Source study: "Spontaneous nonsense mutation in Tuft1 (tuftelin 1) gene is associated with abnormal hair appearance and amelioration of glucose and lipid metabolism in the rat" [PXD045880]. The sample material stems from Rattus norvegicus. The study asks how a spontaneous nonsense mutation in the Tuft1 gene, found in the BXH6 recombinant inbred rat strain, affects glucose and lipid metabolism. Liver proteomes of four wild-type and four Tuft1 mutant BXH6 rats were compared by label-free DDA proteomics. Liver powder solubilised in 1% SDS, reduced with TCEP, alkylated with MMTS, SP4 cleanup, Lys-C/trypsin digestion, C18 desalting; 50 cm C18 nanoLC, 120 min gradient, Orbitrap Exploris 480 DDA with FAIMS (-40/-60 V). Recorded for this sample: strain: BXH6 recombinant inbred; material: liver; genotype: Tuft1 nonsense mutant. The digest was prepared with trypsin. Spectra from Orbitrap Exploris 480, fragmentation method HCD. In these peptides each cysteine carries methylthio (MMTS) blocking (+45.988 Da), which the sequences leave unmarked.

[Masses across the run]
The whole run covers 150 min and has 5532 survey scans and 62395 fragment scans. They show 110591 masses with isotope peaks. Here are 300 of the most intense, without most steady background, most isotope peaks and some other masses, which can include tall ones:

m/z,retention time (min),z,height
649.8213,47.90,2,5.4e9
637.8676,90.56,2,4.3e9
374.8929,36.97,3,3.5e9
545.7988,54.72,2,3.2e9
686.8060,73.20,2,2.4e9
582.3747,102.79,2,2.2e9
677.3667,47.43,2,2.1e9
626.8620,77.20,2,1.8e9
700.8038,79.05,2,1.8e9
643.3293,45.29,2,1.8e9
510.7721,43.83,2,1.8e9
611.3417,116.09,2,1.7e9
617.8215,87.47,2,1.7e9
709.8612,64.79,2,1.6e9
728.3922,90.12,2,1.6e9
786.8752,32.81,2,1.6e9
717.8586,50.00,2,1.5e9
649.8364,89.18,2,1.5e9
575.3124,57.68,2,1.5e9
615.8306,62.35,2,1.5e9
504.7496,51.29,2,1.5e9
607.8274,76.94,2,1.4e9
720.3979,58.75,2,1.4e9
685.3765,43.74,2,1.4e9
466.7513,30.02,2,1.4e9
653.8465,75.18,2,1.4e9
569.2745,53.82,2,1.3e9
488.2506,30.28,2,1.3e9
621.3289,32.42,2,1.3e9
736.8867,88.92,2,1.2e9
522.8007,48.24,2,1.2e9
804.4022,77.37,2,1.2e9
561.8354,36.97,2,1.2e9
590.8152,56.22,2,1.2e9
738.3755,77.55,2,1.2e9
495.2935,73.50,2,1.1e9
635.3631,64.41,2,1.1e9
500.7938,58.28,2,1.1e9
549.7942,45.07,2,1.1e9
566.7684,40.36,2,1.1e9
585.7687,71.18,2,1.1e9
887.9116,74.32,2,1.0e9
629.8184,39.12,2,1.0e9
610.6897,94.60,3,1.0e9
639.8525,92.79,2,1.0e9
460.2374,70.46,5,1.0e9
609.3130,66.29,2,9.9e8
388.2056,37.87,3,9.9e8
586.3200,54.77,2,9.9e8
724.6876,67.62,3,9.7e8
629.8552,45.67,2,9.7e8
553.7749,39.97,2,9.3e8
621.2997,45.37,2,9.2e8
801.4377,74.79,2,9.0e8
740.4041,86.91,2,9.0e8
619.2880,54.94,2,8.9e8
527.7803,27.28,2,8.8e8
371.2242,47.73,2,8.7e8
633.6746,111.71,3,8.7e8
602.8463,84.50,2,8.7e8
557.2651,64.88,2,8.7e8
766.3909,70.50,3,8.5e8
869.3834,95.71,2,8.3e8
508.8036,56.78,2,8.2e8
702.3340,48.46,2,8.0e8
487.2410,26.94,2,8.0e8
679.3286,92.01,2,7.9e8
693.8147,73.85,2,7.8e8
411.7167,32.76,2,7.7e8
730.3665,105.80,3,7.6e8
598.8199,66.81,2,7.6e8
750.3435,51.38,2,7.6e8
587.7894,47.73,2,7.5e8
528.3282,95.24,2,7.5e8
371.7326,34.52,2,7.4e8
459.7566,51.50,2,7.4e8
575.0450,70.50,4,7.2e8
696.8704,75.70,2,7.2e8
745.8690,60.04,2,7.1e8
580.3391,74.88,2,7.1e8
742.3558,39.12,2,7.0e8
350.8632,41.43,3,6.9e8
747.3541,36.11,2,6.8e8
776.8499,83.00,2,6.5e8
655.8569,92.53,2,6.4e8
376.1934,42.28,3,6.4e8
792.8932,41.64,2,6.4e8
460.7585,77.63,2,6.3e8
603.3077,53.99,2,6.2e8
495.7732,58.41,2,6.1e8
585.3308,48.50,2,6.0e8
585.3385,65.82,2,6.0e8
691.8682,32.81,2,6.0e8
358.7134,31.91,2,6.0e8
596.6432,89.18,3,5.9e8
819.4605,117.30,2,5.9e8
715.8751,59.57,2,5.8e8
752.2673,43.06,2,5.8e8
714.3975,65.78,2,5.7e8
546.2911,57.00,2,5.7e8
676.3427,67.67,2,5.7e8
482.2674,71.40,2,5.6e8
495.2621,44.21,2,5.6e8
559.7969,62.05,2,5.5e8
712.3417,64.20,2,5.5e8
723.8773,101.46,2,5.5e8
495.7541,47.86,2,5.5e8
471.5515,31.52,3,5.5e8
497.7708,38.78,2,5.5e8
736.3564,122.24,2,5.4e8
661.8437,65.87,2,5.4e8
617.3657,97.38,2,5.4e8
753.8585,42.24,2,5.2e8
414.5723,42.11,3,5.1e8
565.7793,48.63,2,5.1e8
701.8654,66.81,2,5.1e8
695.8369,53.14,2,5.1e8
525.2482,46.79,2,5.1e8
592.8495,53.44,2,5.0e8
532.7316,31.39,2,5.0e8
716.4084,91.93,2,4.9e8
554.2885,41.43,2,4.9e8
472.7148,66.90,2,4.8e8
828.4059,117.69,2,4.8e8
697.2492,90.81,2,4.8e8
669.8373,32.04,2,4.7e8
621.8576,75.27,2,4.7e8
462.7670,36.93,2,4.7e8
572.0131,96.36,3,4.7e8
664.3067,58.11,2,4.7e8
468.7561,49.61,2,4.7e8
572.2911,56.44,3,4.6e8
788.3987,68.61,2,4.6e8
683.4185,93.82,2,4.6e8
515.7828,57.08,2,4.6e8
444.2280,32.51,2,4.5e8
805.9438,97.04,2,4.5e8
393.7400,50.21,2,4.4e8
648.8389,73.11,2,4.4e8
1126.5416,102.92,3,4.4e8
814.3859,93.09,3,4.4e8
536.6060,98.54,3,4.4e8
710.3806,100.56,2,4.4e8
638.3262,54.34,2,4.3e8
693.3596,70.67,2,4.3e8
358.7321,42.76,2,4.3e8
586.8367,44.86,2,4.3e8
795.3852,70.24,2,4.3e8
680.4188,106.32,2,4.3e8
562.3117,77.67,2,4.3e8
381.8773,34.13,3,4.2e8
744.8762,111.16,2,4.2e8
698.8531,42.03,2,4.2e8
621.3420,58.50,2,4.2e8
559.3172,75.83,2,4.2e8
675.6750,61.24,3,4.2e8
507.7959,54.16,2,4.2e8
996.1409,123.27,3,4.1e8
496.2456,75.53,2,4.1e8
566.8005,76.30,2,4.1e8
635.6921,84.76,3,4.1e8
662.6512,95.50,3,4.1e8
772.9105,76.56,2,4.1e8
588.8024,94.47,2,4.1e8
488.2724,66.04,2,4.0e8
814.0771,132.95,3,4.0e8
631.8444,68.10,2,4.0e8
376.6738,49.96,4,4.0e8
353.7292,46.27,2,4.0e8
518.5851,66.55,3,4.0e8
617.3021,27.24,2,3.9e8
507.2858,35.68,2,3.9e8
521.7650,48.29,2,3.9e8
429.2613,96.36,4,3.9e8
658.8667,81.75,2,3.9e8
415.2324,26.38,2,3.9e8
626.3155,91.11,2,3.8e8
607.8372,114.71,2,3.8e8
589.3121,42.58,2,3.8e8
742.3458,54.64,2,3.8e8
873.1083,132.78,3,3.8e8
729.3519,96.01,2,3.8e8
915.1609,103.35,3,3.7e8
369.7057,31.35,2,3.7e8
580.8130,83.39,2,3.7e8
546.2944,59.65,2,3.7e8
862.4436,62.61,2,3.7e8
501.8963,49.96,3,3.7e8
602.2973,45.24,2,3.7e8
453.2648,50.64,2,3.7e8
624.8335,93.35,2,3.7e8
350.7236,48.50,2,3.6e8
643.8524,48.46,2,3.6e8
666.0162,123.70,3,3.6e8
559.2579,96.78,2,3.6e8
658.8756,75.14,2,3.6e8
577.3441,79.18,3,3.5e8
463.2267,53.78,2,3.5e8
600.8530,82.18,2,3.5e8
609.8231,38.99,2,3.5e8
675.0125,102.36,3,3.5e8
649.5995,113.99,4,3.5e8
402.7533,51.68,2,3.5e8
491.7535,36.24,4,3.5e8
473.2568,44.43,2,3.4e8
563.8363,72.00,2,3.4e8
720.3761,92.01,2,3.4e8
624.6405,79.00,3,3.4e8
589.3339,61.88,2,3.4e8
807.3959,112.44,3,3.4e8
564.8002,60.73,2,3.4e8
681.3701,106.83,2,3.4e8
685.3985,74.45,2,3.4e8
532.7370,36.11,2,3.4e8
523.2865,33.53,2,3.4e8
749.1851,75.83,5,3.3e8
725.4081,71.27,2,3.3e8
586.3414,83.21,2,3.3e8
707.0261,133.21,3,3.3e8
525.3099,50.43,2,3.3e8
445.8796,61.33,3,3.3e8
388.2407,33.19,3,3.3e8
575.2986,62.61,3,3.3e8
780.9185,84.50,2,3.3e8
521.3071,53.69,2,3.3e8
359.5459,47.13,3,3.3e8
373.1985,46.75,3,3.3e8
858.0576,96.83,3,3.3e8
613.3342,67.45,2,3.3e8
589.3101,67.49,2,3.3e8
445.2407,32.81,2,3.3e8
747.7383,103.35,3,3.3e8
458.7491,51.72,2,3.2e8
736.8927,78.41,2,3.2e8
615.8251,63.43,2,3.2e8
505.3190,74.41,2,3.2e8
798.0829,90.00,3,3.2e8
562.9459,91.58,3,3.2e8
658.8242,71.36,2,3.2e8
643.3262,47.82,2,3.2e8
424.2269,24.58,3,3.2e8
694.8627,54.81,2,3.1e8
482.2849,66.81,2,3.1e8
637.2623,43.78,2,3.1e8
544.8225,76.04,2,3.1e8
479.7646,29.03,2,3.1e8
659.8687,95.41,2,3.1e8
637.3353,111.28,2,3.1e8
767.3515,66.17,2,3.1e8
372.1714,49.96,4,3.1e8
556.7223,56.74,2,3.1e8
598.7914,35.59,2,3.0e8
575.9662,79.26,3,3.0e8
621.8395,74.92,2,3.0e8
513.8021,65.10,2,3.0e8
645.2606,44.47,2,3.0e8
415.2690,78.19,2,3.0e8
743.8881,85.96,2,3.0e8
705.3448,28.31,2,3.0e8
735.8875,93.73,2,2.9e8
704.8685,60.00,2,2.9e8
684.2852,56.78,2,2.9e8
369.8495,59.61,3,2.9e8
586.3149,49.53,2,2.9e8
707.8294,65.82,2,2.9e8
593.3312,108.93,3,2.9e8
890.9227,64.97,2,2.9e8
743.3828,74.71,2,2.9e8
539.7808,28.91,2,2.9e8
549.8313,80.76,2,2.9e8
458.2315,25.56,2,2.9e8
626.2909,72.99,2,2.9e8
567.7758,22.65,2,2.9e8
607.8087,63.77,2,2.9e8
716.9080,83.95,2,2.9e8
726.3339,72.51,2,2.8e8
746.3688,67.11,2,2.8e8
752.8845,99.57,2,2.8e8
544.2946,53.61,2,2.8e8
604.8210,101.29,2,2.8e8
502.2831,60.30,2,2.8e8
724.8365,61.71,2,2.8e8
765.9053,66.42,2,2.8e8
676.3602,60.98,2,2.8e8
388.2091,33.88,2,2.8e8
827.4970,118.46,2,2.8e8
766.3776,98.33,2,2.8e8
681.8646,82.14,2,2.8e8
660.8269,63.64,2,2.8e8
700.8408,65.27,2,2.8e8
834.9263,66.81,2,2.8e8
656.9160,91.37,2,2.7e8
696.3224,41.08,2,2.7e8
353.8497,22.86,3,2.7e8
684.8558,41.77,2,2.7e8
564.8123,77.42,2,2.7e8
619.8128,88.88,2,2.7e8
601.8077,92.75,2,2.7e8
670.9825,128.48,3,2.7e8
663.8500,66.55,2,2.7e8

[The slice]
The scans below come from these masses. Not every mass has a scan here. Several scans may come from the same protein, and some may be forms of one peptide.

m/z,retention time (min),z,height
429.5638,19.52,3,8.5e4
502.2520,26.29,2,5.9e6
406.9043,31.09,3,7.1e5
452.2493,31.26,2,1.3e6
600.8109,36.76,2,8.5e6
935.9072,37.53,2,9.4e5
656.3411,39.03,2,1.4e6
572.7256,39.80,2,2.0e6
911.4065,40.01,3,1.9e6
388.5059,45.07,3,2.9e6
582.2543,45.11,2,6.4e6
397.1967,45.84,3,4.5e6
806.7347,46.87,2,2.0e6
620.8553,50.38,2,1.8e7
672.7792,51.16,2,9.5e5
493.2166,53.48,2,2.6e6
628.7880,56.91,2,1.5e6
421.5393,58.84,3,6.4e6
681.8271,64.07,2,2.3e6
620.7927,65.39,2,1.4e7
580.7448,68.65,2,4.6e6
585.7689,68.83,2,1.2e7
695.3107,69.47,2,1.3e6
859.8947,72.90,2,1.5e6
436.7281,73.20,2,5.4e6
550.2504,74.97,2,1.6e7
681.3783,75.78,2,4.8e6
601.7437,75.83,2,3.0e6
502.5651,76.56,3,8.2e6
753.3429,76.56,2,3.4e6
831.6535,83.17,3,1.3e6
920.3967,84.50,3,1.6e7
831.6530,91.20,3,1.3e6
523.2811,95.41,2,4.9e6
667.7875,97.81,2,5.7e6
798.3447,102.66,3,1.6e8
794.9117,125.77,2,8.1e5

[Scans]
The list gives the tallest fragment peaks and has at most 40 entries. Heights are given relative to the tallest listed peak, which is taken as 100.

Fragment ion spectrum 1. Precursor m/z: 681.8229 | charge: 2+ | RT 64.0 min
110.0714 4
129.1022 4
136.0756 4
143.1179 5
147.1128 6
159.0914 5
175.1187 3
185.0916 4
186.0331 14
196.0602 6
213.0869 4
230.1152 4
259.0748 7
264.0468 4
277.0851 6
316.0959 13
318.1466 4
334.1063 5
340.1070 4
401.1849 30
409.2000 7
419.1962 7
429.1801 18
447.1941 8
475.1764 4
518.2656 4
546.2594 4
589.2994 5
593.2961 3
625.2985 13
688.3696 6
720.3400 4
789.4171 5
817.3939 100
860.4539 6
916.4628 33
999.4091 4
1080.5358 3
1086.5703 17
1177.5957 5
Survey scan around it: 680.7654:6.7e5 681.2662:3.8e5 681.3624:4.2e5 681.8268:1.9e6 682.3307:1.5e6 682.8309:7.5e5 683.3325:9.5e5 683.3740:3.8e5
Matched peaks:
817.3939	y8
916.4628	y9
429.1801	b4-H2O
1086.5703	y11
316.0959	b3-H2O
625.2985	b6-H2O
447.1941	b4
259.0748	b2-H2O
419.1962	a4
409.2000	y8^2
277.0851	b2
334.1063	b3
159.0914	imm(W)
185.0916	PS internal
546.2594	b5
518.2656	a5
213.0869	b2-CH4SO
318.1466	M[Oxidation]GI internal
720.3400	y7
175.1187	y1
Shortlist:
1. EM[Oxidation]GIVPSWGGASR (prob. 0.90)
Protein: Ethylmalonyl-CoA decarboxylase (Echdc1, Q6AYG5)

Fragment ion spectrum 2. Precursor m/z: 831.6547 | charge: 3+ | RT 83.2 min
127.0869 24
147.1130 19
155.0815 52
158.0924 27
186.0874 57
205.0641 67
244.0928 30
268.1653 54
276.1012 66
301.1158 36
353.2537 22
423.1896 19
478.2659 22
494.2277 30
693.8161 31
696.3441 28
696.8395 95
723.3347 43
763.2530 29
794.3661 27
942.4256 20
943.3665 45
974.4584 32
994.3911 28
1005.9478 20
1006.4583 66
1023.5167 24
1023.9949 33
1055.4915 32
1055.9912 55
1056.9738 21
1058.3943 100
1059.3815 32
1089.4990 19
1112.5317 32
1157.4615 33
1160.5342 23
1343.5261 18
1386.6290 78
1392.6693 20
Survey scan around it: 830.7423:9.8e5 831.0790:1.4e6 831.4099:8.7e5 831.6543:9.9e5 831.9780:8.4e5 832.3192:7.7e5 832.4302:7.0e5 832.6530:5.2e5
Matched peaks:
1058.3943	y9
186.0874	b2
943.3665	y8
723.3347	y6
301.1158	b3
1157.4615	y10
494.2277	y4
763.2530	b7
994.3911	y9-CH4SO
794.3661	y7
158.0924	a2
147.1130	y1
423.1896	y3
1343.5261	y12
Shortlist:
1. NADMSEDMQQDAVDCATQAM[Oxidation]EK (prob. 0.99)
Protein: Dynein light chain 2, cytoplasmic (Dynll2, Q78P75)

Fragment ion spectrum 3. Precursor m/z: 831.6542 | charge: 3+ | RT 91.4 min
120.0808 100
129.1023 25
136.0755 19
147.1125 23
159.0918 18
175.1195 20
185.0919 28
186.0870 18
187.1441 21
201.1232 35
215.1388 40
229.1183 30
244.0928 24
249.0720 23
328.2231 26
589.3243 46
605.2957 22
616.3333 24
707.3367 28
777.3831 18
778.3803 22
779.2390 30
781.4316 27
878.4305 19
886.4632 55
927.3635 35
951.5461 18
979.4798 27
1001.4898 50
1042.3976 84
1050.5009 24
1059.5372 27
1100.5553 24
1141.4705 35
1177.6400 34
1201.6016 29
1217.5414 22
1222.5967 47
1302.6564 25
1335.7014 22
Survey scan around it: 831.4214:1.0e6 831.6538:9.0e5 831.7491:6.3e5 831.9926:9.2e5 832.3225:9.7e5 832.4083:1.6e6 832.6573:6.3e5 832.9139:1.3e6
Matched peaks:
1042.3976	y9
1141.4705	y10
927.3635	y8
779.2390	b7
707.3367	y6
129.1023	y1-H2O
147.1125	y1
778.3803	y7
186.0870	b2
Shortlist:
1. NADM[Oxidation]SEDMQQDAVDCATQAMEK (prob. 0.75)
2. NADMSEDM[Oxidation]QQDAVDCATQAMEK (prob. 0.15)
The fragments leave the site open.
Protein: Dynein light chain 2, cytoplasmic (Dynll2, Q78P75)

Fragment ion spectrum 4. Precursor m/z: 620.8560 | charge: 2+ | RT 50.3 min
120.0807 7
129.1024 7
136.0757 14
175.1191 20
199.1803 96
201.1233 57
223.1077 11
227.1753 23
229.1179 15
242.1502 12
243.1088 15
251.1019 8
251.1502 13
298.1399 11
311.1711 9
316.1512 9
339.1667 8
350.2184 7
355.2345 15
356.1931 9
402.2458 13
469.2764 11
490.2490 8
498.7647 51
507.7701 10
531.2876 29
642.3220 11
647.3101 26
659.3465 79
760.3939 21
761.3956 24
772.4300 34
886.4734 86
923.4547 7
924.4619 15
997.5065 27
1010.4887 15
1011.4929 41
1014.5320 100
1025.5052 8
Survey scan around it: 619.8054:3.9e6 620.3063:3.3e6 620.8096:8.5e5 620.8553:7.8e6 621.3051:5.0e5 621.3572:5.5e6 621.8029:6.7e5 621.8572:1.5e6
Matched peaks:
1014.5320	y8
199.1803	a2
886.4734	y7
659.3465	y5
498.7647	y8-H2O^2
772.4300	y6
531.2876	y4
997.5065	y8-NH3
227.1753	b2
175.1191	y1
243.1088	QN internal
355.2345	b3
402.2458	y3
242.1502	IQ internal
469.2764	b4
642.3220	y5-NH3
507.7701	y8^2
356.1931	IQN internal
Shortlist:
1. LIQNIQENIR (prob. 0.99)
Protein: Immunity-related GTPase family M protein (Irgm, Q6AYC2)

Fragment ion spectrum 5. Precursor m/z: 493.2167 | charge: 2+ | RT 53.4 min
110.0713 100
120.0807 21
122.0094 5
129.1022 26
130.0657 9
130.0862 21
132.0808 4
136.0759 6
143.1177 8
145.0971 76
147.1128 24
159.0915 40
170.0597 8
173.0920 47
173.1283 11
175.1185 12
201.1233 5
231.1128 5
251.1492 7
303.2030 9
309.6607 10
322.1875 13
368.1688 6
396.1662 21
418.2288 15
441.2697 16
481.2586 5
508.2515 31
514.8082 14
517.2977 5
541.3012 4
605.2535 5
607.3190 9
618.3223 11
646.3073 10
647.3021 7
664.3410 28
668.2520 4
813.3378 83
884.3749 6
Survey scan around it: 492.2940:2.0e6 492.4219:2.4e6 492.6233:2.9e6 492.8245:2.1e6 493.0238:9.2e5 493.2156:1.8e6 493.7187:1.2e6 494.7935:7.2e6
Matched peaks:
813.3378	y7
145.0971	a2
173.0920	b2
508.2515	y4
664.3410	y6
120.0807	imm(F)
322.1875	y2
175.1185	y1
607.3190	y5
884.3749	y8
Shortlist:
1. TACGVGEFR (prob. 0.99)
Protein: Prolow-density lipoprotein receptor-related protein 1 (Lrp1, G3V928)

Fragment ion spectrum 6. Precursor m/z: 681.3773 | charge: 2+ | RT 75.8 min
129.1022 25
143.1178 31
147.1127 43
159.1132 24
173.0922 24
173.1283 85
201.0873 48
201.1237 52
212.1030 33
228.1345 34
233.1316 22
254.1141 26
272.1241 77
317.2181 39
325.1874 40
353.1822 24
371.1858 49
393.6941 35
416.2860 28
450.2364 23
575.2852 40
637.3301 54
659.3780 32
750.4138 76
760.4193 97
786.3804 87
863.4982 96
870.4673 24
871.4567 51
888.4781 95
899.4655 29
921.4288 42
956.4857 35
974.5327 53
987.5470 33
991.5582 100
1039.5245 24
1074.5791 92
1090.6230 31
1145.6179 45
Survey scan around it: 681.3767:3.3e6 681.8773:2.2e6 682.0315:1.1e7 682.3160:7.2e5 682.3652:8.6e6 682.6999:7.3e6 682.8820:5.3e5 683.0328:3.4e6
Matched peaks:
991.5582	y8
863.4982	y7
272.1241	b3
750.4138	y6
637.3301	y5
974.5327	y8-NH3
201.0873	b2
147.1127	y1
1090.6230	y9
254.1141	b3-H2O
129.1022	y1-H2O
173.0922	a2
353.1822	b4-H2O
Shortlist:
1. EAAVQLINNYVK (prob. 0.99)
Protein: Serpin family A member 4 (Serpina4, A0ABK0LIE8)
Probably co-isolated: TVLM[Oxidation]NPNIASVQTNEVGLK (3+), giving b2 201.1237, y3 317.2181, y4 416.2860, b5 575.2852, y7 760.4193, b7 786.3804, y8 888.4781, b8 899.4655, y9 987.5470, y10 1074.5791, y11 1145.6179

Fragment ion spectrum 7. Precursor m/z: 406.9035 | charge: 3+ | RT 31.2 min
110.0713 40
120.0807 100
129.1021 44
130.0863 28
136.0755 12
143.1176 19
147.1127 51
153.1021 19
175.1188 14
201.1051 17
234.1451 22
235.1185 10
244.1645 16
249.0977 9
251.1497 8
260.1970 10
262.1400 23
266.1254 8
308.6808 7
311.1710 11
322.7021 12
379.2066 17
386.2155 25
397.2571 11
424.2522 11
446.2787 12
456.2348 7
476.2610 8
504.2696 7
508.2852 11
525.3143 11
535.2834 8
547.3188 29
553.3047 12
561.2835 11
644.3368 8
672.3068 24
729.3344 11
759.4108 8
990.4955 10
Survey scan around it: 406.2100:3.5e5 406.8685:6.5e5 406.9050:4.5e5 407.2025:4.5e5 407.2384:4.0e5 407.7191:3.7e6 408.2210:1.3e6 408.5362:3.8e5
Matched peaks:
110.0713	imm(H)
547.3188	y5
175.1188	y1
553.3047	y10^2
476.2610	b4
Shortlist:
1. LPHQPVTAVTR (prob. 0.99)
Protein: Smoothelin-like 2 (Smtnl2, D3ZUC1)

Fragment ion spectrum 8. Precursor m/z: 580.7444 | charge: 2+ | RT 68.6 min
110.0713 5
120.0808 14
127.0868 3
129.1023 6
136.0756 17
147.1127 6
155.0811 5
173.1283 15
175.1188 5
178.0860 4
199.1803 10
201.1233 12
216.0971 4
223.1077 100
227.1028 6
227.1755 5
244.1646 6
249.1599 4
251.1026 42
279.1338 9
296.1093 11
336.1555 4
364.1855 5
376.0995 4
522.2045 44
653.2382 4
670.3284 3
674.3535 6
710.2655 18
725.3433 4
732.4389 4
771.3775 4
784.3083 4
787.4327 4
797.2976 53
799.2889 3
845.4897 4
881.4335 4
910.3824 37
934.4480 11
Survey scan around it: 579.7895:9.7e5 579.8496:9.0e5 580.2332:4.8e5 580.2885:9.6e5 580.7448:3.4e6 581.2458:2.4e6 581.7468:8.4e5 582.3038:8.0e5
Matched peaks:
223.1077	a2
797.2976	y7
522.2045	y4
251.1026	b2
910.3824	y8
710.2655	y6
136.0756	imm(Y)
173.1283	LS-CO internal
201.1233	LS internal
296.1093	y2
147.1127	y1
129.1023	y1-H2O
227.1028	PE internal
364.1855	b3
376.0995	PEC internal
653.2382	y5
Shortlist:
1. SYLSGMPECK (prob. 0.99)
Protein: AP-2 complex subunit mu (Ap2m1, P84092)

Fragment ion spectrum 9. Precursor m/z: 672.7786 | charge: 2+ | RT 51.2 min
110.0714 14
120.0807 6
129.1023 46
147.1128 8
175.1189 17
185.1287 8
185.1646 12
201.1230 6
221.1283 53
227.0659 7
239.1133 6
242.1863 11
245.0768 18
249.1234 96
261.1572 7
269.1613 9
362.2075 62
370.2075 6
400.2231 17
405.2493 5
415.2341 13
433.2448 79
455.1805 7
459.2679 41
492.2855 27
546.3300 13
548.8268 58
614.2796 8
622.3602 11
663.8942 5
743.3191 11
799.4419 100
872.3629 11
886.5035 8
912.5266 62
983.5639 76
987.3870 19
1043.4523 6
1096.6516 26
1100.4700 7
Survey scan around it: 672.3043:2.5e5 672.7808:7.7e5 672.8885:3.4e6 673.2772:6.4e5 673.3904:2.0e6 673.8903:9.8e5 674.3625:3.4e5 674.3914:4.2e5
Matched peaks:
987.3870	y8
245.0768	b2
110.0714	imm(H)
872.3629	y7
743.3191	y6
269.1613	y2
614.2796	y5
455.1805	b4-H2O
227.0659	b2-H2O
1100.4700	y9
370.2075	y3
Shortlist:
1. EDLDEEEDTHL (prob. 0.90)
Protein: Podocalyxin (Podxl, Q9WTQ2)

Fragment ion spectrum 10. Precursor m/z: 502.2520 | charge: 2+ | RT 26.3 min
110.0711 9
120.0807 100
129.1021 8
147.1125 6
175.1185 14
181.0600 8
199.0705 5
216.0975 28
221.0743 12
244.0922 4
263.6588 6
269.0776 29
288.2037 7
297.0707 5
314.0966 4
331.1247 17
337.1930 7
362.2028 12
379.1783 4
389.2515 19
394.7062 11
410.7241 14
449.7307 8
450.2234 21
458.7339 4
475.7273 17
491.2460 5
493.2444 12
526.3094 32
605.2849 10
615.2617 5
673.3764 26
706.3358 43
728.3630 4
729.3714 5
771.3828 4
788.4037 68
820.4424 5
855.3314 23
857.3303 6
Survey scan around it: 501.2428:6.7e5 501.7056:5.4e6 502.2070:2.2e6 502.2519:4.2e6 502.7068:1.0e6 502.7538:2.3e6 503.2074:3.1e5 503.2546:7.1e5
Matched peaks:
120.0807	imm(F)
788.4037	y6
526.3094	y4
216.0975	b2
673.3764	y5
450.2234	y7-NH3^2
389.2515	y3
331.1247	b3
175.1185	y1
493.2444	precursor-H2O^2
394.7062	y6^2
110.0711	imm(H)
449.7307	y7-H2O^2
337.1930	y5^2
288.2037	y2
263.6588	y4^2
199.0705	b2-NH3
458.7339	y7^2
314.0966	b3-NH3
771.3828	y6-NH3
244.0922	QD internal
Shortlist:
1. SQDFHTLR (prob. 0.99)
Protein: Immunity-related GTPase family M protein (Irgm, Q6AYC2)
Probably co-isolated: FCTNESQK (2+), giving y1 147.1125, b2 297.0707, y3 362.2028, y4 491.2460, y5 605.2849, y6 706.3358, y7 855.3314

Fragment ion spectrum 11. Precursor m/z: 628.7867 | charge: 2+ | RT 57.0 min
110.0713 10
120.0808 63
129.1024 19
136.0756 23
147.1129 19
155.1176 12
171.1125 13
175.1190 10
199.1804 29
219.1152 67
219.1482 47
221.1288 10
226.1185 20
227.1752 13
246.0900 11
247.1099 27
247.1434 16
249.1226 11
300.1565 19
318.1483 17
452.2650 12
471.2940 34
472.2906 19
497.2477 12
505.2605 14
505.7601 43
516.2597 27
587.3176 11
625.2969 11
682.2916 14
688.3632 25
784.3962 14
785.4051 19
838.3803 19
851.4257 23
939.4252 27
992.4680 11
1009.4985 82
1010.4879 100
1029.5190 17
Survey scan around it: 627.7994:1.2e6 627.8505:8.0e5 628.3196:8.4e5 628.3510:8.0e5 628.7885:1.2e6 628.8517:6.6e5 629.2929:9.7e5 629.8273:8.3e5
Matched peaks:
219.1152	a2
247.1099	b2
939.4252	y9
129.1024	y1-H2O
838.3803	y8
147.1129	y1
318.1483	b3
682.2916	y6
Shortlist:
1. M[Oxidation]VATGVCGTDIK (prob. 0.90)
Protein: Alcohol dehydrogenase 6 (Adh6, Q5XI95)

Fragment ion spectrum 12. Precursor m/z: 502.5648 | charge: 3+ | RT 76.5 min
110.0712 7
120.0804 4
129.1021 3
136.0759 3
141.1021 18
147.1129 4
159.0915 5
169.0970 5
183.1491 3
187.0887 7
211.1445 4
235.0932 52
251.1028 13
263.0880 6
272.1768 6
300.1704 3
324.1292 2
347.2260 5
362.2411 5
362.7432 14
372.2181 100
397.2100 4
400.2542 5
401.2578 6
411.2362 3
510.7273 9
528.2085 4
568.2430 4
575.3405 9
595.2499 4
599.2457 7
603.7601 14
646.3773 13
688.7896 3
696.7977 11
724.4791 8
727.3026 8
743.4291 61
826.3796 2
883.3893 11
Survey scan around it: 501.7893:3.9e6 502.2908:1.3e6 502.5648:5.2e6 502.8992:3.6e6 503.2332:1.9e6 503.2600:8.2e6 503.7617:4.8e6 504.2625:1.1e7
Matched peaks:
603.7601	y11^2
696.7977	y12^2
883.3893	y8
510.7273	y9^2
727.3026	y6
110.0712	imm(H)
599.2457	y5
272.1768	a2
159.0915	imm(W)
595.2499	y11-NH3^2
120.0804	imm(F)
528.2085	y4
568.2430	y10^2
300.1704	b2
826.3796	y7
324.1292	ADH internal
Shortlist:
1. LWADHGVQACFGR (prob. 0.99)
Protein: Guanine nucleotide-binding protein G(i) subunit alpha-2 (Gnai2, P04897)

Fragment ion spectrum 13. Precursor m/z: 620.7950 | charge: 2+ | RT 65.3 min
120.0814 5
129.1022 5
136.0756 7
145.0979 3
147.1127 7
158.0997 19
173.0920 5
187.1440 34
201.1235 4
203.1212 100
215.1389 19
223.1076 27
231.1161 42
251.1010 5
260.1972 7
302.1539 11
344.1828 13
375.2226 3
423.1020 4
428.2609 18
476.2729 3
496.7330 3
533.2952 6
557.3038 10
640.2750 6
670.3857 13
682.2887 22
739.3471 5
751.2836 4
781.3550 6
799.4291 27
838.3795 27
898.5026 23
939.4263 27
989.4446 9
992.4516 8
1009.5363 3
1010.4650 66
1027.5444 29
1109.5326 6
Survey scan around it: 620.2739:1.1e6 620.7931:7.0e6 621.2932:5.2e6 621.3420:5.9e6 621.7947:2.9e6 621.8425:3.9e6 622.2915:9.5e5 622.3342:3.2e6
Relative to scan 11, this peptide measures about 15.98 Da lighter. Recurring here: that scan's y1, y6, y8 and y9.
Matched peaks:
203.1212	a2
1010.4650	y10
231.1161	b2
939.4263	y9
838.3795	y8
682.2887	y6
302.1539	b3
992.4516	y10-H2O
260.1972	y2
147.1127	y1
1109.5326	y11
533.2952	y5
781.3550	y7
129.1022	y1-H2O
173.0920	AT internal
423.1020	CGTD internal
496.7330	y10-H2O^2
375.2226	y3
145.0979	AT-CO internal
476.2729	y4
Shortlist:
1. MVATGVCGTDIK (prob. 0.99)
Protein: Alcohol dehydrogenase 6 (Adh6, Q5XI95)
Probably co-isolated: TLEVEIEPGVR (2+), giving b2 215.1389, b3 344.1828, y4 428.2609, y5 557.3038, y6 670.3857, y7 799.4291, y8 898.5026, y9 1027.5444

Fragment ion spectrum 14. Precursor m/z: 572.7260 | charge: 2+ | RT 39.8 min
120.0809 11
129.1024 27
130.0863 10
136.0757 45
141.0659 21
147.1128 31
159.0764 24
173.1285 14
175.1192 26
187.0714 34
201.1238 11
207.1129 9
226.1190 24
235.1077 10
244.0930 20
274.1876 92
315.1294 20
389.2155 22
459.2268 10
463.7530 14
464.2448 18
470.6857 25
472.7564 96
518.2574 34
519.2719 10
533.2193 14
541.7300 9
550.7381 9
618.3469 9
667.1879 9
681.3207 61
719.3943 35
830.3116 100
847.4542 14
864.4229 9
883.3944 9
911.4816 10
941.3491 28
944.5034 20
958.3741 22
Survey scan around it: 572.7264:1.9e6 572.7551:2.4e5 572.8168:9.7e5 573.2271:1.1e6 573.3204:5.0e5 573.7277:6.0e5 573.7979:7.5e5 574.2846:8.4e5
Matched peaks:
830.3116	y6
274.1876	y2
681.3207	y5
136.0757	imm(Y)
187.0714	b2
518.2574	y4
941.3491	y7-NH3
175.1192	y1
470.6857	y7-H2O^2
159.0764	a2
958.3741	y7
389.2155	y3
244.0930	DQ internal
315.1294	b3
Shortlist:
1. ADQCYEDVR (prob. 0.99)
Protein: Coronin-1A (Coro1a, Q91ZN1)

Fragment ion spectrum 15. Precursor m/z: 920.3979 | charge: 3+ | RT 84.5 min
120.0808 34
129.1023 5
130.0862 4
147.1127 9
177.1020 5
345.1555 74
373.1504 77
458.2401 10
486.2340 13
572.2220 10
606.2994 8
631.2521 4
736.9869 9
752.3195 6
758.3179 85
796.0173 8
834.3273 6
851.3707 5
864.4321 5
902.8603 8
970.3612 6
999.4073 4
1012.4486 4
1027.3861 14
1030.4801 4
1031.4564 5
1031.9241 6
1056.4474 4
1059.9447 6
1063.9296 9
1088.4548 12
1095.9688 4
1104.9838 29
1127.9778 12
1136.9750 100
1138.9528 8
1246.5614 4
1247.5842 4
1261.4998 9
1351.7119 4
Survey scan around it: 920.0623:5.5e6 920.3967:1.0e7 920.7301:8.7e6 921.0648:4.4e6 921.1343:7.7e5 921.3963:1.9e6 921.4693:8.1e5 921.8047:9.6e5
Matched peaks:
373.1504	b4-NH3
120.0808	imm(F)
1027.3861	y9
486.2340	b5-NH3
572.2220	y4
1261.4998	y11
147.1127	y1
970.3612	y8
129.1023	y1-H2O
130.0862	y1-NH3
631.2521	y11^2
Shortlist:
1. QGGFLPGGGSLHSAMTPHGPDADCFEK (prob. 0.60)
Protein: Homogentisate 1,2-dioxygenase (Hgd, A6IR88), if the peptide is right

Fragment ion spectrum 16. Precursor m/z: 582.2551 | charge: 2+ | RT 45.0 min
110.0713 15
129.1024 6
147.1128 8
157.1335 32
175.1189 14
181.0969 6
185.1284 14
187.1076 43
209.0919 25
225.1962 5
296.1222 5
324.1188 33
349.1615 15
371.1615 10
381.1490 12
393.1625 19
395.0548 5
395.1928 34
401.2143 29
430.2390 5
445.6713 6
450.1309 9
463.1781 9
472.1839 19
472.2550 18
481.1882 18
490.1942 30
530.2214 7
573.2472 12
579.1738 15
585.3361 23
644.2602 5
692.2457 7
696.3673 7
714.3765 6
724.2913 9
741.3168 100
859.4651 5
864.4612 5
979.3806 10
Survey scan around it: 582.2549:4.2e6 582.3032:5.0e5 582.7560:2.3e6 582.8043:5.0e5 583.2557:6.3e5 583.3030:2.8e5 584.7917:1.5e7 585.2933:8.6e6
Matched peaks:
741.3168	y6
324.1188	b3
209.0919	b2
393.1625	y3
349.1615	PNH internal
110.0713	imm(H)
573.2472	precursor-H2O^2
371.1615	y6^2
724.2913	y6-NH3
147.1128	y1
530.2214	y4
181.0969	a2
129.1024	y1-H2O
296.1222	a3
644.2602	y5
Shortlist:
1. [Gln->pyro-Glu]-QPDVPNHPCK (prob. 0.99)
Protein: Prolow-density lipoprotein receptor-related protein 1 (Lrp1, G3V928)

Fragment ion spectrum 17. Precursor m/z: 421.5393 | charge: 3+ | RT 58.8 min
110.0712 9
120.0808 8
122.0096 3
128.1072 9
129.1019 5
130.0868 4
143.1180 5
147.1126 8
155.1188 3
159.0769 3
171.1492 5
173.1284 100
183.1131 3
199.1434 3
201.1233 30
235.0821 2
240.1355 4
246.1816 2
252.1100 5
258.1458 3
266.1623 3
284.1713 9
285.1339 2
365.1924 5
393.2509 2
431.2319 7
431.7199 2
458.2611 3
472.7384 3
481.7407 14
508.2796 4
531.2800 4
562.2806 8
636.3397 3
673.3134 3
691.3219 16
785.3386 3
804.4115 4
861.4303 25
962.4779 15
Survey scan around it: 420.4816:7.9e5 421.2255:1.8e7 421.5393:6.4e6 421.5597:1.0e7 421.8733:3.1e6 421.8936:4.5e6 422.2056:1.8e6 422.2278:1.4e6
Matched peaks:
110.0712	imm(H)
562.2806	y5-NH3
120.0808	imm(F)
147.1126	y1
129.1019	y1-H2O
365.1924	b3
130.0868	y1-NH3
508.2796	y4
636.3397	y6
785.3386	y7
393.2509	y3
246.1816	y2
Shortlist:
1. LNHLCGADFVK (prob. 0.99)
Protein: Phosphoacetylglucosamine mutase (Pgm3, A6I1U8)
Probably co-isolated: TVVTGIEMFHK (3+), giving b2 201.1233, y2 284.1713, b5 458.2611, y5 691.3219, y6 804.4115, y7 861.4303, y8 962.4779

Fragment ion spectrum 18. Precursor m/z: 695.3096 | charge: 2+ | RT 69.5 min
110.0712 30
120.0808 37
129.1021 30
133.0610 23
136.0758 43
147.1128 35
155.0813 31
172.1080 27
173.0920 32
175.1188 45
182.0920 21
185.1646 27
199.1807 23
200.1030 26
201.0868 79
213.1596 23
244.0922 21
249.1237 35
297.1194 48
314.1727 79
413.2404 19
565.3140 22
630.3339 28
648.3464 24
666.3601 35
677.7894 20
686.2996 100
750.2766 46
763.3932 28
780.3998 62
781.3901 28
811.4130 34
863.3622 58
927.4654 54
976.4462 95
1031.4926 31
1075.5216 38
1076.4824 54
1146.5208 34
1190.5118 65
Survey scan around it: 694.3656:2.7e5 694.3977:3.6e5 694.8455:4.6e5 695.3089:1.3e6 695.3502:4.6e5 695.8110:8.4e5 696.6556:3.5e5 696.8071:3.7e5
Matched peaks:
686.2996	precursor-H2O^2
1190.5118	y9
780.3998	y6
927.4654	y7
1076.4824	y8
297.1194	b3-NH3
175.1188	y1
136.0758	imm(Y)
120.0808	imm(F)
666.3601	y5
172.1080	a2
200.1030	b2
648.3464	y5-H2O
565.3140	y4
182.0920	b2-H2O
Shortlist:
1. QANCFNTNYLR (prob. 0.99)
Protein: Extracellular matrix protein 1 (Ecm1, Q62894)

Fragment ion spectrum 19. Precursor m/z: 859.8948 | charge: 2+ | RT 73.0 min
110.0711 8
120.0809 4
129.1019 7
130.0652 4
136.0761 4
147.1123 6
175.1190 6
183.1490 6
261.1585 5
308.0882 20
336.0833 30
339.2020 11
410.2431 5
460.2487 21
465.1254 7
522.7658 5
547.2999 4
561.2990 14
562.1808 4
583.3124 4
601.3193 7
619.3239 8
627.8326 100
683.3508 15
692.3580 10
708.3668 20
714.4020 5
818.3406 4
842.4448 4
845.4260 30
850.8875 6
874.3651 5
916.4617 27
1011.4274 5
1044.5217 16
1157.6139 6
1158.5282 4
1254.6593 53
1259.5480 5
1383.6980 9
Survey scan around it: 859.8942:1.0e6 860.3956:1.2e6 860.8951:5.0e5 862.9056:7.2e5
Matched peaks:
627.8326	y11^2
1254.6593	y11
336.0833	b2
845.4260	y7
916.4617	y8
460.2487	y4
708.3668	y6
308.0882	a2
1044.5217	y9
683.3508	y12-H2O^2
561.2990	y5
339.2020	PLQ internal
692.3580	y12^2
1383.6980	y12
110.0711	imm(H)
619.3239	y11-NH3^2
465.1254	b3
850.8875	precursor-H2O^2
175.1190	y1
1157.6139	y10
410.2431	PLQA internal
522.7658	y9^2
874.3651	b7
1011.4274	b8
120.0809	imm(F)
547.2999	PLQAH internal
562.1808	b4
Shortlist:
1. CWEPLQAHFTPTSR (prob. 0.99)
Protein: Homogentisate 1,2-dioxygenase (Hgd, A6IR88)

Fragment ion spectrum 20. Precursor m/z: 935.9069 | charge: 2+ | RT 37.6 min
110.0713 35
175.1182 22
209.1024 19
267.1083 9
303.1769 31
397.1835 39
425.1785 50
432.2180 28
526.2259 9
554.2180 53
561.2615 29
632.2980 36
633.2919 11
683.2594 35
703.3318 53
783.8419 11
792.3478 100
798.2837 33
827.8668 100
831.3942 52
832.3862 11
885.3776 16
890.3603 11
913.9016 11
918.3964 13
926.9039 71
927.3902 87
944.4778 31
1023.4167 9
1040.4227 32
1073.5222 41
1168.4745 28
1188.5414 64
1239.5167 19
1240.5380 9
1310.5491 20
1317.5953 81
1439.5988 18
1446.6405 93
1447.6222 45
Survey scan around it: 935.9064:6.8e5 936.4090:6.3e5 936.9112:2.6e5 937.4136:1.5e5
Matched peaks:
827.8668	y14^2
792.3478	y13^2
1446.6405	y12
927.3902	precursor-NH3^2
1317.5953	y11
926.9039	precursor-H2O^2
1188.5414	y10
554.2180	b5
703.3318	y6
831.3942	y7
425.1785	b4
1073.5222	y9
397.1835	a4
632.2980	y5
683.2594	b6
110.0713	imm(H)
798.2837	b7
1040.4227	b9
303.1769	y2
944.4778	y8
561.2615	y4
1168.4745	b10
432.2180	y3
175.1182	y1
1310.5491	b12
209.1024	AH internal
1239.5167	b11
1439.5988	b13
885.3776	y15^2
783.8419	y13-NH3^2
267.1083	HE internal
526.2259	a5
Shortlist:
1. TDAHEEDELQAAEEQR (prob. 0.99)
Protein: Coiled-coil domain-containing protein 93 (Ccdc93, Q5BJT7)

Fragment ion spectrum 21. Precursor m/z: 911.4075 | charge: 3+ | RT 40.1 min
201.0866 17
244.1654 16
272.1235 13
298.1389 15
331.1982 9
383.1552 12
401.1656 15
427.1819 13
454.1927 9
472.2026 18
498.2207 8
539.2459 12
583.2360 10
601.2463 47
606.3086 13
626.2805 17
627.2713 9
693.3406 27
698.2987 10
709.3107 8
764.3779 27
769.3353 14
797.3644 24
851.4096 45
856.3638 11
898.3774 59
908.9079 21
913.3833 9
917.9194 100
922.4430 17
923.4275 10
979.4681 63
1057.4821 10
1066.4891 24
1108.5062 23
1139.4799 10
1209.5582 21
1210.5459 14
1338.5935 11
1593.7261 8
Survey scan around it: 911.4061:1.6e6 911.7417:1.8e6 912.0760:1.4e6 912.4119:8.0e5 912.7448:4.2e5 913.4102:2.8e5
Matched peaks:
917.9194	y20^2
979.4681	y11
898.3774	b9
601.2463	b6
851.4096	y9
693.3406	y7
764.3779	y8
797.3644	y17^2
1066.4891	y23^2
1108.5062	y12
908.9079	y20-H2O^2
1209.5582	y13
472.2026	b5
922.4430	y10
201.0866	b2
244.1654	y2
298.1389	AEP internal
401.1656	b4
769.3353	b8
606.3086	y6
427.1819	EAEP internal
272.1235	b3
383.1552	b4-H2O
539.2459	PAEPGS internal
1338.5935	y14
698.2987	b7
583.2360	b6-H2O
1139.4799	b12
1057.4821	y23-H2O^2
454.1927	b5-H2O
331.1982	y3
1593.7261	y17
Shortlist:
1. EAAEAEPAEPGSPSAETEGASASSTSSPK (prob. 0.99)
Protein: Myristoylated alanine-rich C-kinase substrate (Marcks, P30009)

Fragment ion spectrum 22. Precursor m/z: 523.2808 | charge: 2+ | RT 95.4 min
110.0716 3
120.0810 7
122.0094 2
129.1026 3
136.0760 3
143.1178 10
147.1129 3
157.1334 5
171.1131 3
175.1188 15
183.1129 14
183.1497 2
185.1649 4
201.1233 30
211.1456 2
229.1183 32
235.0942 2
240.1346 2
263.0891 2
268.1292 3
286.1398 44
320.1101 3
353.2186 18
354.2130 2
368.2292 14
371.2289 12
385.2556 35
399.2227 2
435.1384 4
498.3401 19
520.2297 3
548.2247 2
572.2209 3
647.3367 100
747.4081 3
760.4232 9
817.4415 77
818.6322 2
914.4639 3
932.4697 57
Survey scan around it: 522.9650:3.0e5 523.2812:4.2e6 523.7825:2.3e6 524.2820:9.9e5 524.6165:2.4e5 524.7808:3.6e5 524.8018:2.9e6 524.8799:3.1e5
Matched peaks:
647.3367	y5
817.4415	y7
932.4697	y8
286.1398	b3
385.2556	y3
229.1183	b2
201.1233	a2
498.3401	y4
175.1188	y1
368.2292	y3-NH3
371.2289	a4
143.1178	GL-CO internal
760.4232	y6
435.1384	DGLC internal
914.4639	y8-H2O
171.1131	GL internal
320.1101	GLC internal
268.1292	b3-H2O
520.2297	a5
263.0891	LC internal
399.2227	b4
211.1456	IP internal
235.0942	LC-CO internal
183.1497	IP-CO internal
548.2247	b5
Shortlist:
1. LDGLCIPLR (prob. 0.99)
Protein: Prolow-density lipoprotein receptor-related protein 1 (Lrp1, G3V928)

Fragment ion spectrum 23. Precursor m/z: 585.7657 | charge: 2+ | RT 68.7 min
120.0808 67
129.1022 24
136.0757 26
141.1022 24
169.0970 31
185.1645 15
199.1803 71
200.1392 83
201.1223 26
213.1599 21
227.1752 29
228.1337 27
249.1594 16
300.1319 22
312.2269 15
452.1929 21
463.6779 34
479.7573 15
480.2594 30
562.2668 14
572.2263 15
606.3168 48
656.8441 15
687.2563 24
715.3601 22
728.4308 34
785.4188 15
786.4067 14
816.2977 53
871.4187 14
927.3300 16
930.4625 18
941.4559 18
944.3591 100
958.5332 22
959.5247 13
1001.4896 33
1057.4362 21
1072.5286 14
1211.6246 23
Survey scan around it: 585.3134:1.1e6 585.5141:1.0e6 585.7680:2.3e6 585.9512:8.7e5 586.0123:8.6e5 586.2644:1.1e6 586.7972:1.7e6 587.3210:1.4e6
Matched peaks:
944.3591	y7
199.1803	a2
120.0808	imm(F)
816.2977	y6
463.6779	y7-H2O^2
227.1752	b2
687.2563	y5
1057.4362	y8
927.3300	y7-NH3
572.2263	y4
Shortlist:
1. ILQEDFTCR (prob. 0.99)
Protein: Prolow-density lipoprotein receptor-related protein 1 (Lrp1, G3V928)

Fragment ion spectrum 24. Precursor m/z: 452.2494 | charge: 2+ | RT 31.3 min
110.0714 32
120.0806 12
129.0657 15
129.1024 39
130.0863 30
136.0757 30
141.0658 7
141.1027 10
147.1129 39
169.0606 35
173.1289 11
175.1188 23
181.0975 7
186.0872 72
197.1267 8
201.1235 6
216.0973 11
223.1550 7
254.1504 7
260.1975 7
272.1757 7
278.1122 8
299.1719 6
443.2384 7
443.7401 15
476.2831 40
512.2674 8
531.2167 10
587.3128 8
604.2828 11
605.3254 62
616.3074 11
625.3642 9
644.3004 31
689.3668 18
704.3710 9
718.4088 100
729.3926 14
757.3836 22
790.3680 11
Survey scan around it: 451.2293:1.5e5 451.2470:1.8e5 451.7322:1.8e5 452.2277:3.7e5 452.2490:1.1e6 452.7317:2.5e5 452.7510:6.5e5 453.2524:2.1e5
Matched peaks:
718.4088	y6
186.0872	b2
605.3254	y5
476.2831	y4
169.0606	b2-NH3
175.1188	y1
587.3128	y5-H2O
443.2384	precursor-H2O^2
299.1719	b3
Shortlist:
1. GQLESTLR (prob. 0.75)
Protein: Rab GTPase-binding effector protein 1 (Rabep1, O35550), if the peptide is right

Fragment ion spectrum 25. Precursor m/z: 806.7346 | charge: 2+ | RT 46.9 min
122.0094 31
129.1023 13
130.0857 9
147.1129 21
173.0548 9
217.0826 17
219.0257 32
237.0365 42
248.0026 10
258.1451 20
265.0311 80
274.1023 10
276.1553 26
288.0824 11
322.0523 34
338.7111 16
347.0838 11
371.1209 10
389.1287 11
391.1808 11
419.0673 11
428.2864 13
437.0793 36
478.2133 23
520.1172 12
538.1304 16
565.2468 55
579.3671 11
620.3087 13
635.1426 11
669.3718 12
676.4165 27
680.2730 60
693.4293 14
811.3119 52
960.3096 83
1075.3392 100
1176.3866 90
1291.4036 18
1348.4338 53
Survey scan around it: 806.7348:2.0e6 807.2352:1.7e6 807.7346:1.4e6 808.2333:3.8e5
Matched peaks:
1075.3392	y9
1176.3866	y10
960.3096	y8
265.0311	b2
680.2730	y6
565.2468	y5
1348.4338	y12
811.3119	y7
237.0365	a2
437.0793	b4
322.0523	b3
122.0094	a1
276.1553	y2
478.2133	y4
147.1129	y1
258.1451	y2-H2O
1291.4036	y11
217.0826	DT internal
538.1304	b5
129.1023	y1-H2O
520.1172	b5-H2O
288.0824	DGD internal
391.1808	y3
635.1426	b6-H2O
389.1287	DGDT internal
419.0673	b4-H2O
274.1023	GDT internal
173.0548	DG internal
130.0857	y1-NH3
Shortlist:
1. CDGDTDCMDSSDEK (prob. 0.99)
Protein: Prolow-density lipoprotein receptor-related protein 1 (Lrp1, G3V928)

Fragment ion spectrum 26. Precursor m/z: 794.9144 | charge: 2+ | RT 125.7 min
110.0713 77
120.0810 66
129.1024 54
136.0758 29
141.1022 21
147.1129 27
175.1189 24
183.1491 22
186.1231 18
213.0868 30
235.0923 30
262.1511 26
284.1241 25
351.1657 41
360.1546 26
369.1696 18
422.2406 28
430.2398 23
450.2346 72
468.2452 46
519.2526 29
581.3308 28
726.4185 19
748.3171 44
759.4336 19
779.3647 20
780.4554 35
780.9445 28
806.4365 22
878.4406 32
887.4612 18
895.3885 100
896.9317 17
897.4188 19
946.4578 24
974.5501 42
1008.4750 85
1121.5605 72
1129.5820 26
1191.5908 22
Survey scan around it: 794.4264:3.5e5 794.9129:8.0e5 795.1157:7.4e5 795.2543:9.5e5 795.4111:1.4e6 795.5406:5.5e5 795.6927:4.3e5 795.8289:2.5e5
Matched peaks:
895.3885	y8
1008.4750	y9
450.2346	b5-H2O
1121.5605	y10
120.0810	imm(F)
468.2452	b5
748.3171	y7
351.1657	b4-H2O
519.2526	y5
581.3308	b6
175.1189	y1
Shortlist:
1. [Gln->pyro-Glu]-QGLSVLLFNDGTEGR (prob. 0.90)
Protein: Phosphoacetylglucosamine mutase (Pgm3, A6I1U8)

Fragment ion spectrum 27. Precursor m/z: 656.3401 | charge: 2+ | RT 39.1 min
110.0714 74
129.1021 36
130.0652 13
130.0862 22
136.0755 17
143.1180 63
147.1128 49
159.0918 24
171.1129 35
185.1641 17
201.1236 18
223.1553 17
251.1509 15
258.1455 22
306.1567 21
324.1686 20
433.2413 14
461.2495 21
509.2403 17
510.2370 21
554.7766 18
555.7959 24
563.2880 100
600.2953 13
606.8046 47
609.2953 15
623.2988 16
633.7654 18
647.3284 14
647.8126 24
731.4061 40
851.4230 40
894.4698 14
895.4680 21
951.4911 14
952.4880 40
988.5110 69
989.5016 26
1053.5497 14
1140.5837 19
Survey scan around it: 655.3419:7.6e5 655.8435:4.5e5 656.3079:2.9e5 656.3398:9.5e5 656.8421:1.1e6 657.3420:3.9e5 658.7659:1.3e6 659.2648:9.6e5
Matched peaks:
563.2880	y9^2
110.0714	imm(H)
988.5110	y8
147.1128	y1
606.8046	y10^2
851.4230	b8
129.1021	y1-H2O
159.0918	imm(W)
130.0862	y1-NH3
258.1455	y2-NH3
461.2495	y3
306.1567	b3-H2O
510.2370	b5
324.1686	b3
554.7766	y9-NH3^2
609.2953	b6
647.3284	precursor-H2O^2
Shortlist:
1. VSHGEVLEWQK (prob. 0.99)
Protein: Arsenite-resistance protein 2 (Srrt, A0A8I6AM26)

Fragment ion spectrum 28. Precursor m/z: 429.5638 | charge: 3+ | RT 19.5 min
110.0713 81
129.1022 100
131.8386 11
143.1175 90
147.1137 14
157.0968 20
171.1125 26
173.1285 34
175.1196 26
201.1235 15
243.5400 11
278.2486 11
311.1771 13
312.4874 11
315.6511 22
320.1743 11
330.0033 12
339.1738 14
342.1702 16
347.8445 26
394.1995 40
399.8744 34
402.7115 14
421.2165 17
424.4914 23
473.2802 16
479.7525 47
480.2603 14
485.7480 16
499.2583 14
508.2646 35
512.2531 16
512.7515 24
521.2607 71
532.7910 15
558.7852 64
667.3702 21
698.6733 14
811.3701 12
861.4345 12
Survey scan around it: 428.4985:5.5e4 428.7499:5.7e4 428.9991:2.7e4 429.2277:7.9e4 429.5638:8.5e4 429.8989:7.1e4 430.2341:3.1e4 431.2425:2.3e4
Matched peaks:
143.1175	a2
110.0713	imm(H)
558.7852	y12^2
479.7525	y10^2
394.1995	y8-NH3^2
508.2646	y11^2
175.1196	y1
171.1125	b2
667.3702	y7
473.2802	y5
402.7115	y8^2
339.1738	b8^2
311.1771	b4-H2O
861.4345	y9
Shortlist:
1. GLTGPGHGHVAAGR (prob. 0.99)
Protein: Scaffold attachment factor B2 (Safb2, A0A8I6AJV7)

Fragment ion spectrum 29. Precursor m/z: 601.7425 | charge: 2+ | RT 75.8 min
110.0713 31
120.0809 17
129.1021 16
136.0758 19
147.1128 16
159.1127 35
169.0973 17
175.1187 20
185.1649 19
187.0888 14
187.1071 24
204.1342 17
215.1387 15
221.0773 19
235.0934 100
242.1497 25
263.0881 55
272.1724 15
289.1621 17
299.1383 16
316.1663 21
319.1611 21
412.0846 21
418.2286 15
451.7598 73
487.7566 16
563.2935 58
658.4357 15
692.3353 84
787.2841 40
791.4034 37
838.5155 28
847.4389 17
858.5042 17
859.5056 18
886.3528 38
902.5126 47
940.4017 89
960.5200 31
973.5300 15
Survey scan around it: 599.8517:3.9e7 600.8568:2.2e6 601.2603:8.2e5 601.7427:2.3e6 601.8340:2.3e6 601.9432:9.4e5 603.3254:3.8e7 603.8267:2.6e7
Matched peaks:
235.0934	a2
940.4017	y8
692.3353	y6
563.2935	y5
263.0881	b2
791.4034	y7
412.0846	b3
175.1187	y1
136.0758	imm(Y)
169.0973	AP internal
272.1724	y2
Shortlist:
1. CLCVEGYAPR (prob. 0.99)
Protein: Prolow-density lipoprotein receptor-related protein 1 (Lrp1, G3V928)

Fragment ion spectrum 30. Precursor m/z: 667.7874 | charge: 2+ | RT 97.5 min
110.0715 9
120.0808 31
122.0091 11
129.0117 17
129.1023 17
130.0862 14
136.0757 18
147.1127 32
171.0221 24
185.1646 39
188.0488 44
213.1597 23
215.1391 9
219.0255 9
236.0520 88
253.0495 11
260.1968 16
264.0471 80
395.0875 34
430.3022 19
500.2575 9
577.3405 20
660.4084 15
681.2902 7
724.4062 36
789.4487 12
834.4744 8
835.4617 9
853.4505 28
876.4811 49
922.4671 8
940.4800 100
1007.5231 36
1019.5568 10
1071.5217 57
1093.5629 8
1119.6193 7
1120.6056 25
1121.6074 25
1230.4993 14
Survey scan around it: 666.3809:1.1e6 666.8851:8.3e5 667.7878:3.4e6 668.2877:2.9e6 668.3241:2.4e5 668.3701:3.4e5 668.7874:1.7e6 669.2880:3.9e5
Matched peaks:
940.4800	y8
236.0520	a2
264.0471	b2
1071.5217	y9
876.4811	y8-CH4SO
724.4062	y6
1007.5231	y9-CH4SO
395.0875	b3
147.1127	y1
120.0808	imm(F)
853.4505	y7
577.3405	y5
430.3022	y4
129.1023	y1-H2O
260.1968	y2
660.4084	y6-CH4SO
130.0862	y1-NH3
789.4487	y7-CH4SO
922.4671	y8-H2O
Shortlist:
1. NCMSEFM[Oxidation]GLIK (prob. 0.99)
Protein: Homogentisate 1,2-dioxygenase (Hgd, A6IR88)

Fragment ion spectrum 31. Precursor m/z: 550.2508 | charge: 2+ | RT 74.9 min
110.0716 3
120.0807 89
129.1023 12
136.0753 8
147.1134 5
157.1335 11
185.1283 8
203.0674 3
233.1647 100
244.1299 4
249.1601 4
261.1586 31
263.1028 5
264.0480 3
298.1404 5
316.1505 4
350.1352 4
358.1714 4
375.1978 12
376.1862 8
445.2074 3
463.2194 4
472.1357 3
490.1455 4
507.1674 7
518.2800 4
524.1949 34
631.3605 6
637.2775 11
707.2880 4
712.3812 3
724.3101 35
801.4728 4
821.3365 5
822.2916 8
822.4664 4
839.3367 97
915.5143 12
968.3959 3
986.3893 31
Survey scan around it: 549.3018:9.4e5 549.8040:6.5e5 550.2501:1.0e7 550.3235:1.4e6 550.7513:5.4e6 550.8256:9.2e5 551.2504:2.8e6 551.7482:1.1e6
Matched peaks:
233.1647	a2
839.3367	b7
120.0807	imm(F)
724.3101	y6
524.1949	y4
261.1586	b2
129.1023	y1-H2O
375.1978	y3
637.2775	y5
376.1862	b3
507.1674	y4-NH3
147.1134	y1
298.1404	DSI-H2O internal
263.1028	FD internal
821.3365	b7-H2O
463.2194	b4
358.1714	b3-H2O
707.2880	b6-H2O
244.1299	y2-NH3
350.1352	FDS internal
316.1505	DSI internal
445.2074	b4-H2O
264.0480	CN internal
203.0674	DS internal
968.3959	y8-H2O
Shortlist:
1. LFDSICNNK (prob. 0.99)
Protein: Guanine nucleotide-binding protein G(i) subunit alpha-2 (Gnai2, P04897) (or a close relative)

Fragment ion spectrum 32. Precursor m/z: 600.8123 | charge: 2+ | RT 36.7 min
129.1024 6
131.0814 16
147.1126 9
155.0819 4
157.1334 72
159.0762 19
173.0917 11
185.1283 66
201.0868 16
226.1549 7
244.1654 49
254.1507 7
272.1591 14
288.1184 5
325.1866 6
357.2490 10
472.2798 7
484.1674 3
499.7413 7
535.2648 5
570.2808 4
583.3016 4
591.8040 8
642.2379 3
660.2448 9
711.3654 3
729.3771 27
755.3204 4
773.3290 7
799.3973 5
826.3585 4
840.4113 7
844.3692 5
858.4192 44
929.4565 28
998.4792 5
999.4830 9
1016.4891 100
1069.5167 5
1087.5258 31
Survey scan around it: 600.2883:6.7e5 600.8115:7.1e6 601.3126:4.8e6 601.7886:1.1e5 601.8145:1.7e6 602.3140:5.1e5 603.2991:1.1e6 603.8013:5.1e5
Matched peaks:
1016.4891	y9
157.1334	a2
185.1283	b2
244.1654	y2
858.4192	y7
1087.5258	y10
929.4565	y8
729.3771	y6
159.0762	AS internal
201.0868	AE internal
131.0814	AS-CO internal
272.1591	b3
173.0917	AE-CO internal
357.2490	y3
147.1126	y1
591.8040	precursor-H2O^2
226.1549	y2-H2O
254.1507	b3-H2O
472.2798	y4
840.4113	y7-H2O
499.7413	y9-H2O^2
325.1866	b4-H2O
129.1024	y1-H2O
998.4792	y9-H2O
288.1184	SAE internal
844.3692	b8
1069.5167	y10-H2O
535.2648	y10-H2O^2
826.3585	b8-H2O
711.3654	y6-H2O
Shortlist:
1. LASAEEQDLPK (prob. 0.99)
Protein: Phosphoacetylglucosamine mutase (Pgm3, A6I1U8)

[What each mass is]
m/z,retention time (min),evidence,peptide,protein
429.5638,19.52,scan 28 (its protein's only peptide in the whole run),GLTGPGHGHVAAGR,Safb2 (rests on one peptide)
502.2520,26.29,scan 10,SQDFHTLR,Irgm
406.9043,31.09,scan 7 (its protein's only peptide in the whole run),LPHQPVTAVTR,Smtnl2 (rests on one peptide)
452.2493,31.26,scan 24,GQLESTLR (uncertain),"Rabep1, if the peptide is right"
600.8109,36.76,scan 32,LASAEEQDLPK,Pgm3
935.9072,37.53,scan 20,TDAHEEDELQAAEEQR,Ccdc93
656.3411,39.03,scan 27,VSHGEVLEWQK,Srrt
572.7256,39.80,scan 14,ADQCYEDVR,Coro1a
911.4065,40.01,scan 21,EAAEAEPAEPGSPSAETEGASASSTSSPK,Marcks
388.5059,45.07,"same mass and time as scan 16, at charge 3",[Gln->pyro-Glu]-QPDVPNHPCK,Lrp1
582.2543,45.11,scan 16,[Gln->pyro-Glu]-QPDVPNHPCK,Lrp1
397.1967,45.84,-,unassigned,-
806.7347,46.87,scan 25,CDGDTDCMDSSDEK,Lrp1
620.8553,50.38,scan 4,LIQNIQENIR,Irgm
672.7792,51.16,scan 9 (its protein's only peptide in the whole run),EDLDEEEDTHL,Podxl (rests on one peptide)
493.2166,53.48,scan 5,TACGVGEFR,Lrp1
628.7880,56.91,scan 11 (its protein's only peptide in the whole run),M[Oxidation]VATGVCGTDIK,Adh6 (rests on one peptide)
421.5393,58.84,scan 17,LNHLCGADFVK,Pgm3
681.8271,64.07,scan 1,EM[Oxidation]GIVPSWGGASR,Echdc1
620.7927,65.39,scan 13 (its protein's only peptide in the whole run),MVATGVCGTDIK,Adh6 (rests on one peptide)
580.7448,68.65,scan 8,SYLSGMPECK,Ap2m1
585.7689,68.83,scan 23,ILQEDFTCR,Lrp1
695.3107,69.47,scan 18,QANCFNTNYLR,Ecm1
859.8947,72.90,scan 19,CWEPLQAHFTPTSR,Hgd
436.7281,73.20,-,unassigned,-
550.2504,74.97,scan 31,LFDSICNNK,Gnai2 (or a close relative)
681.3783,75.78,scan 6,EAAVQLINNYVK,Serpina4
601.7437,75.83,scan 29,CLCVEGYAPR,Lrp1
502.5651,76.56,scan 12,LWADHGVQACFGR,Gnai2
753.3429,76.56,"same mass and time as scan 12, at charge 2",LWADHGVQACFGR,Gnai2
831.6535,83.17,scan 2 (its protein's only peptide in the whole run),NADMSEDMQQDAVDCATQAM[Oxidation]EK,Dynll2 (rests on one peptide)
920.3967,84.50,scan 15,QGGFLPGGGSLHSAMTPHGPDADCFEK (uncertain),"Hgd, if the peptide is right"
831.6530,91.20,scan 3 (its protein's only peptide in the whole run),NADM[Oxidation]SEDMQQDAVDCATQAMEK (site uncertain),Dynll2 (rests on one peptide)
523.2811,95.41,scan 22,LDGLCIPLR,Lrp1
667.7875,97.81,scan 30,NCMSEFM[Oxidation]GLIK,Hgd
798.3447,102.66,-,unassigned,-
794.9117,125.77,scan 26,[Gln->pyro-Glu]-QGLSVLLFNDGTEGR,Pgm3

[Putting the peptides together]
- Scans 4 and 10: 2 peptides of Immunity-related GTPase family M protein (Irgm, Q6AYC2). These scans cover residues 208-217 and 340-347 of its 411 residues.
- Scans 5, 16, 22, 23, 25 and 29: 6 peptides of Prolow-density lipoprotein receptor-related protein 1 (Lrp1, G3V928). These scans cover residues 1072-1080, 1083-1096, 2511-2519, 2604-2612, 3006-3015 and 3287-3296 of its 4545 residues.
- Scans 12 and 31: 2 peptides of Guanine nucleotide-binding protein G(i) subunit alpha-2 (Gnai2, P04897). These scans cover residues 131-143 and 250-258 of its 355 residues. 1 of the peptides could also come from a close relative.
- Scans 17, 26 and 32: 3 peptides of Phosphoacetylglucosamine mutase (Pgm3, A6I1U8). These scans cover residues 94-104 and 230-255 of its 552 residues.
- Scans 19 and 30: 2 peptides of Homogentisate 1,2-dioxygenase (Hgd, A6IR88). These scans cover residues 337-347 and 426-439 of its 445 residues. Scan 15 may belong here too.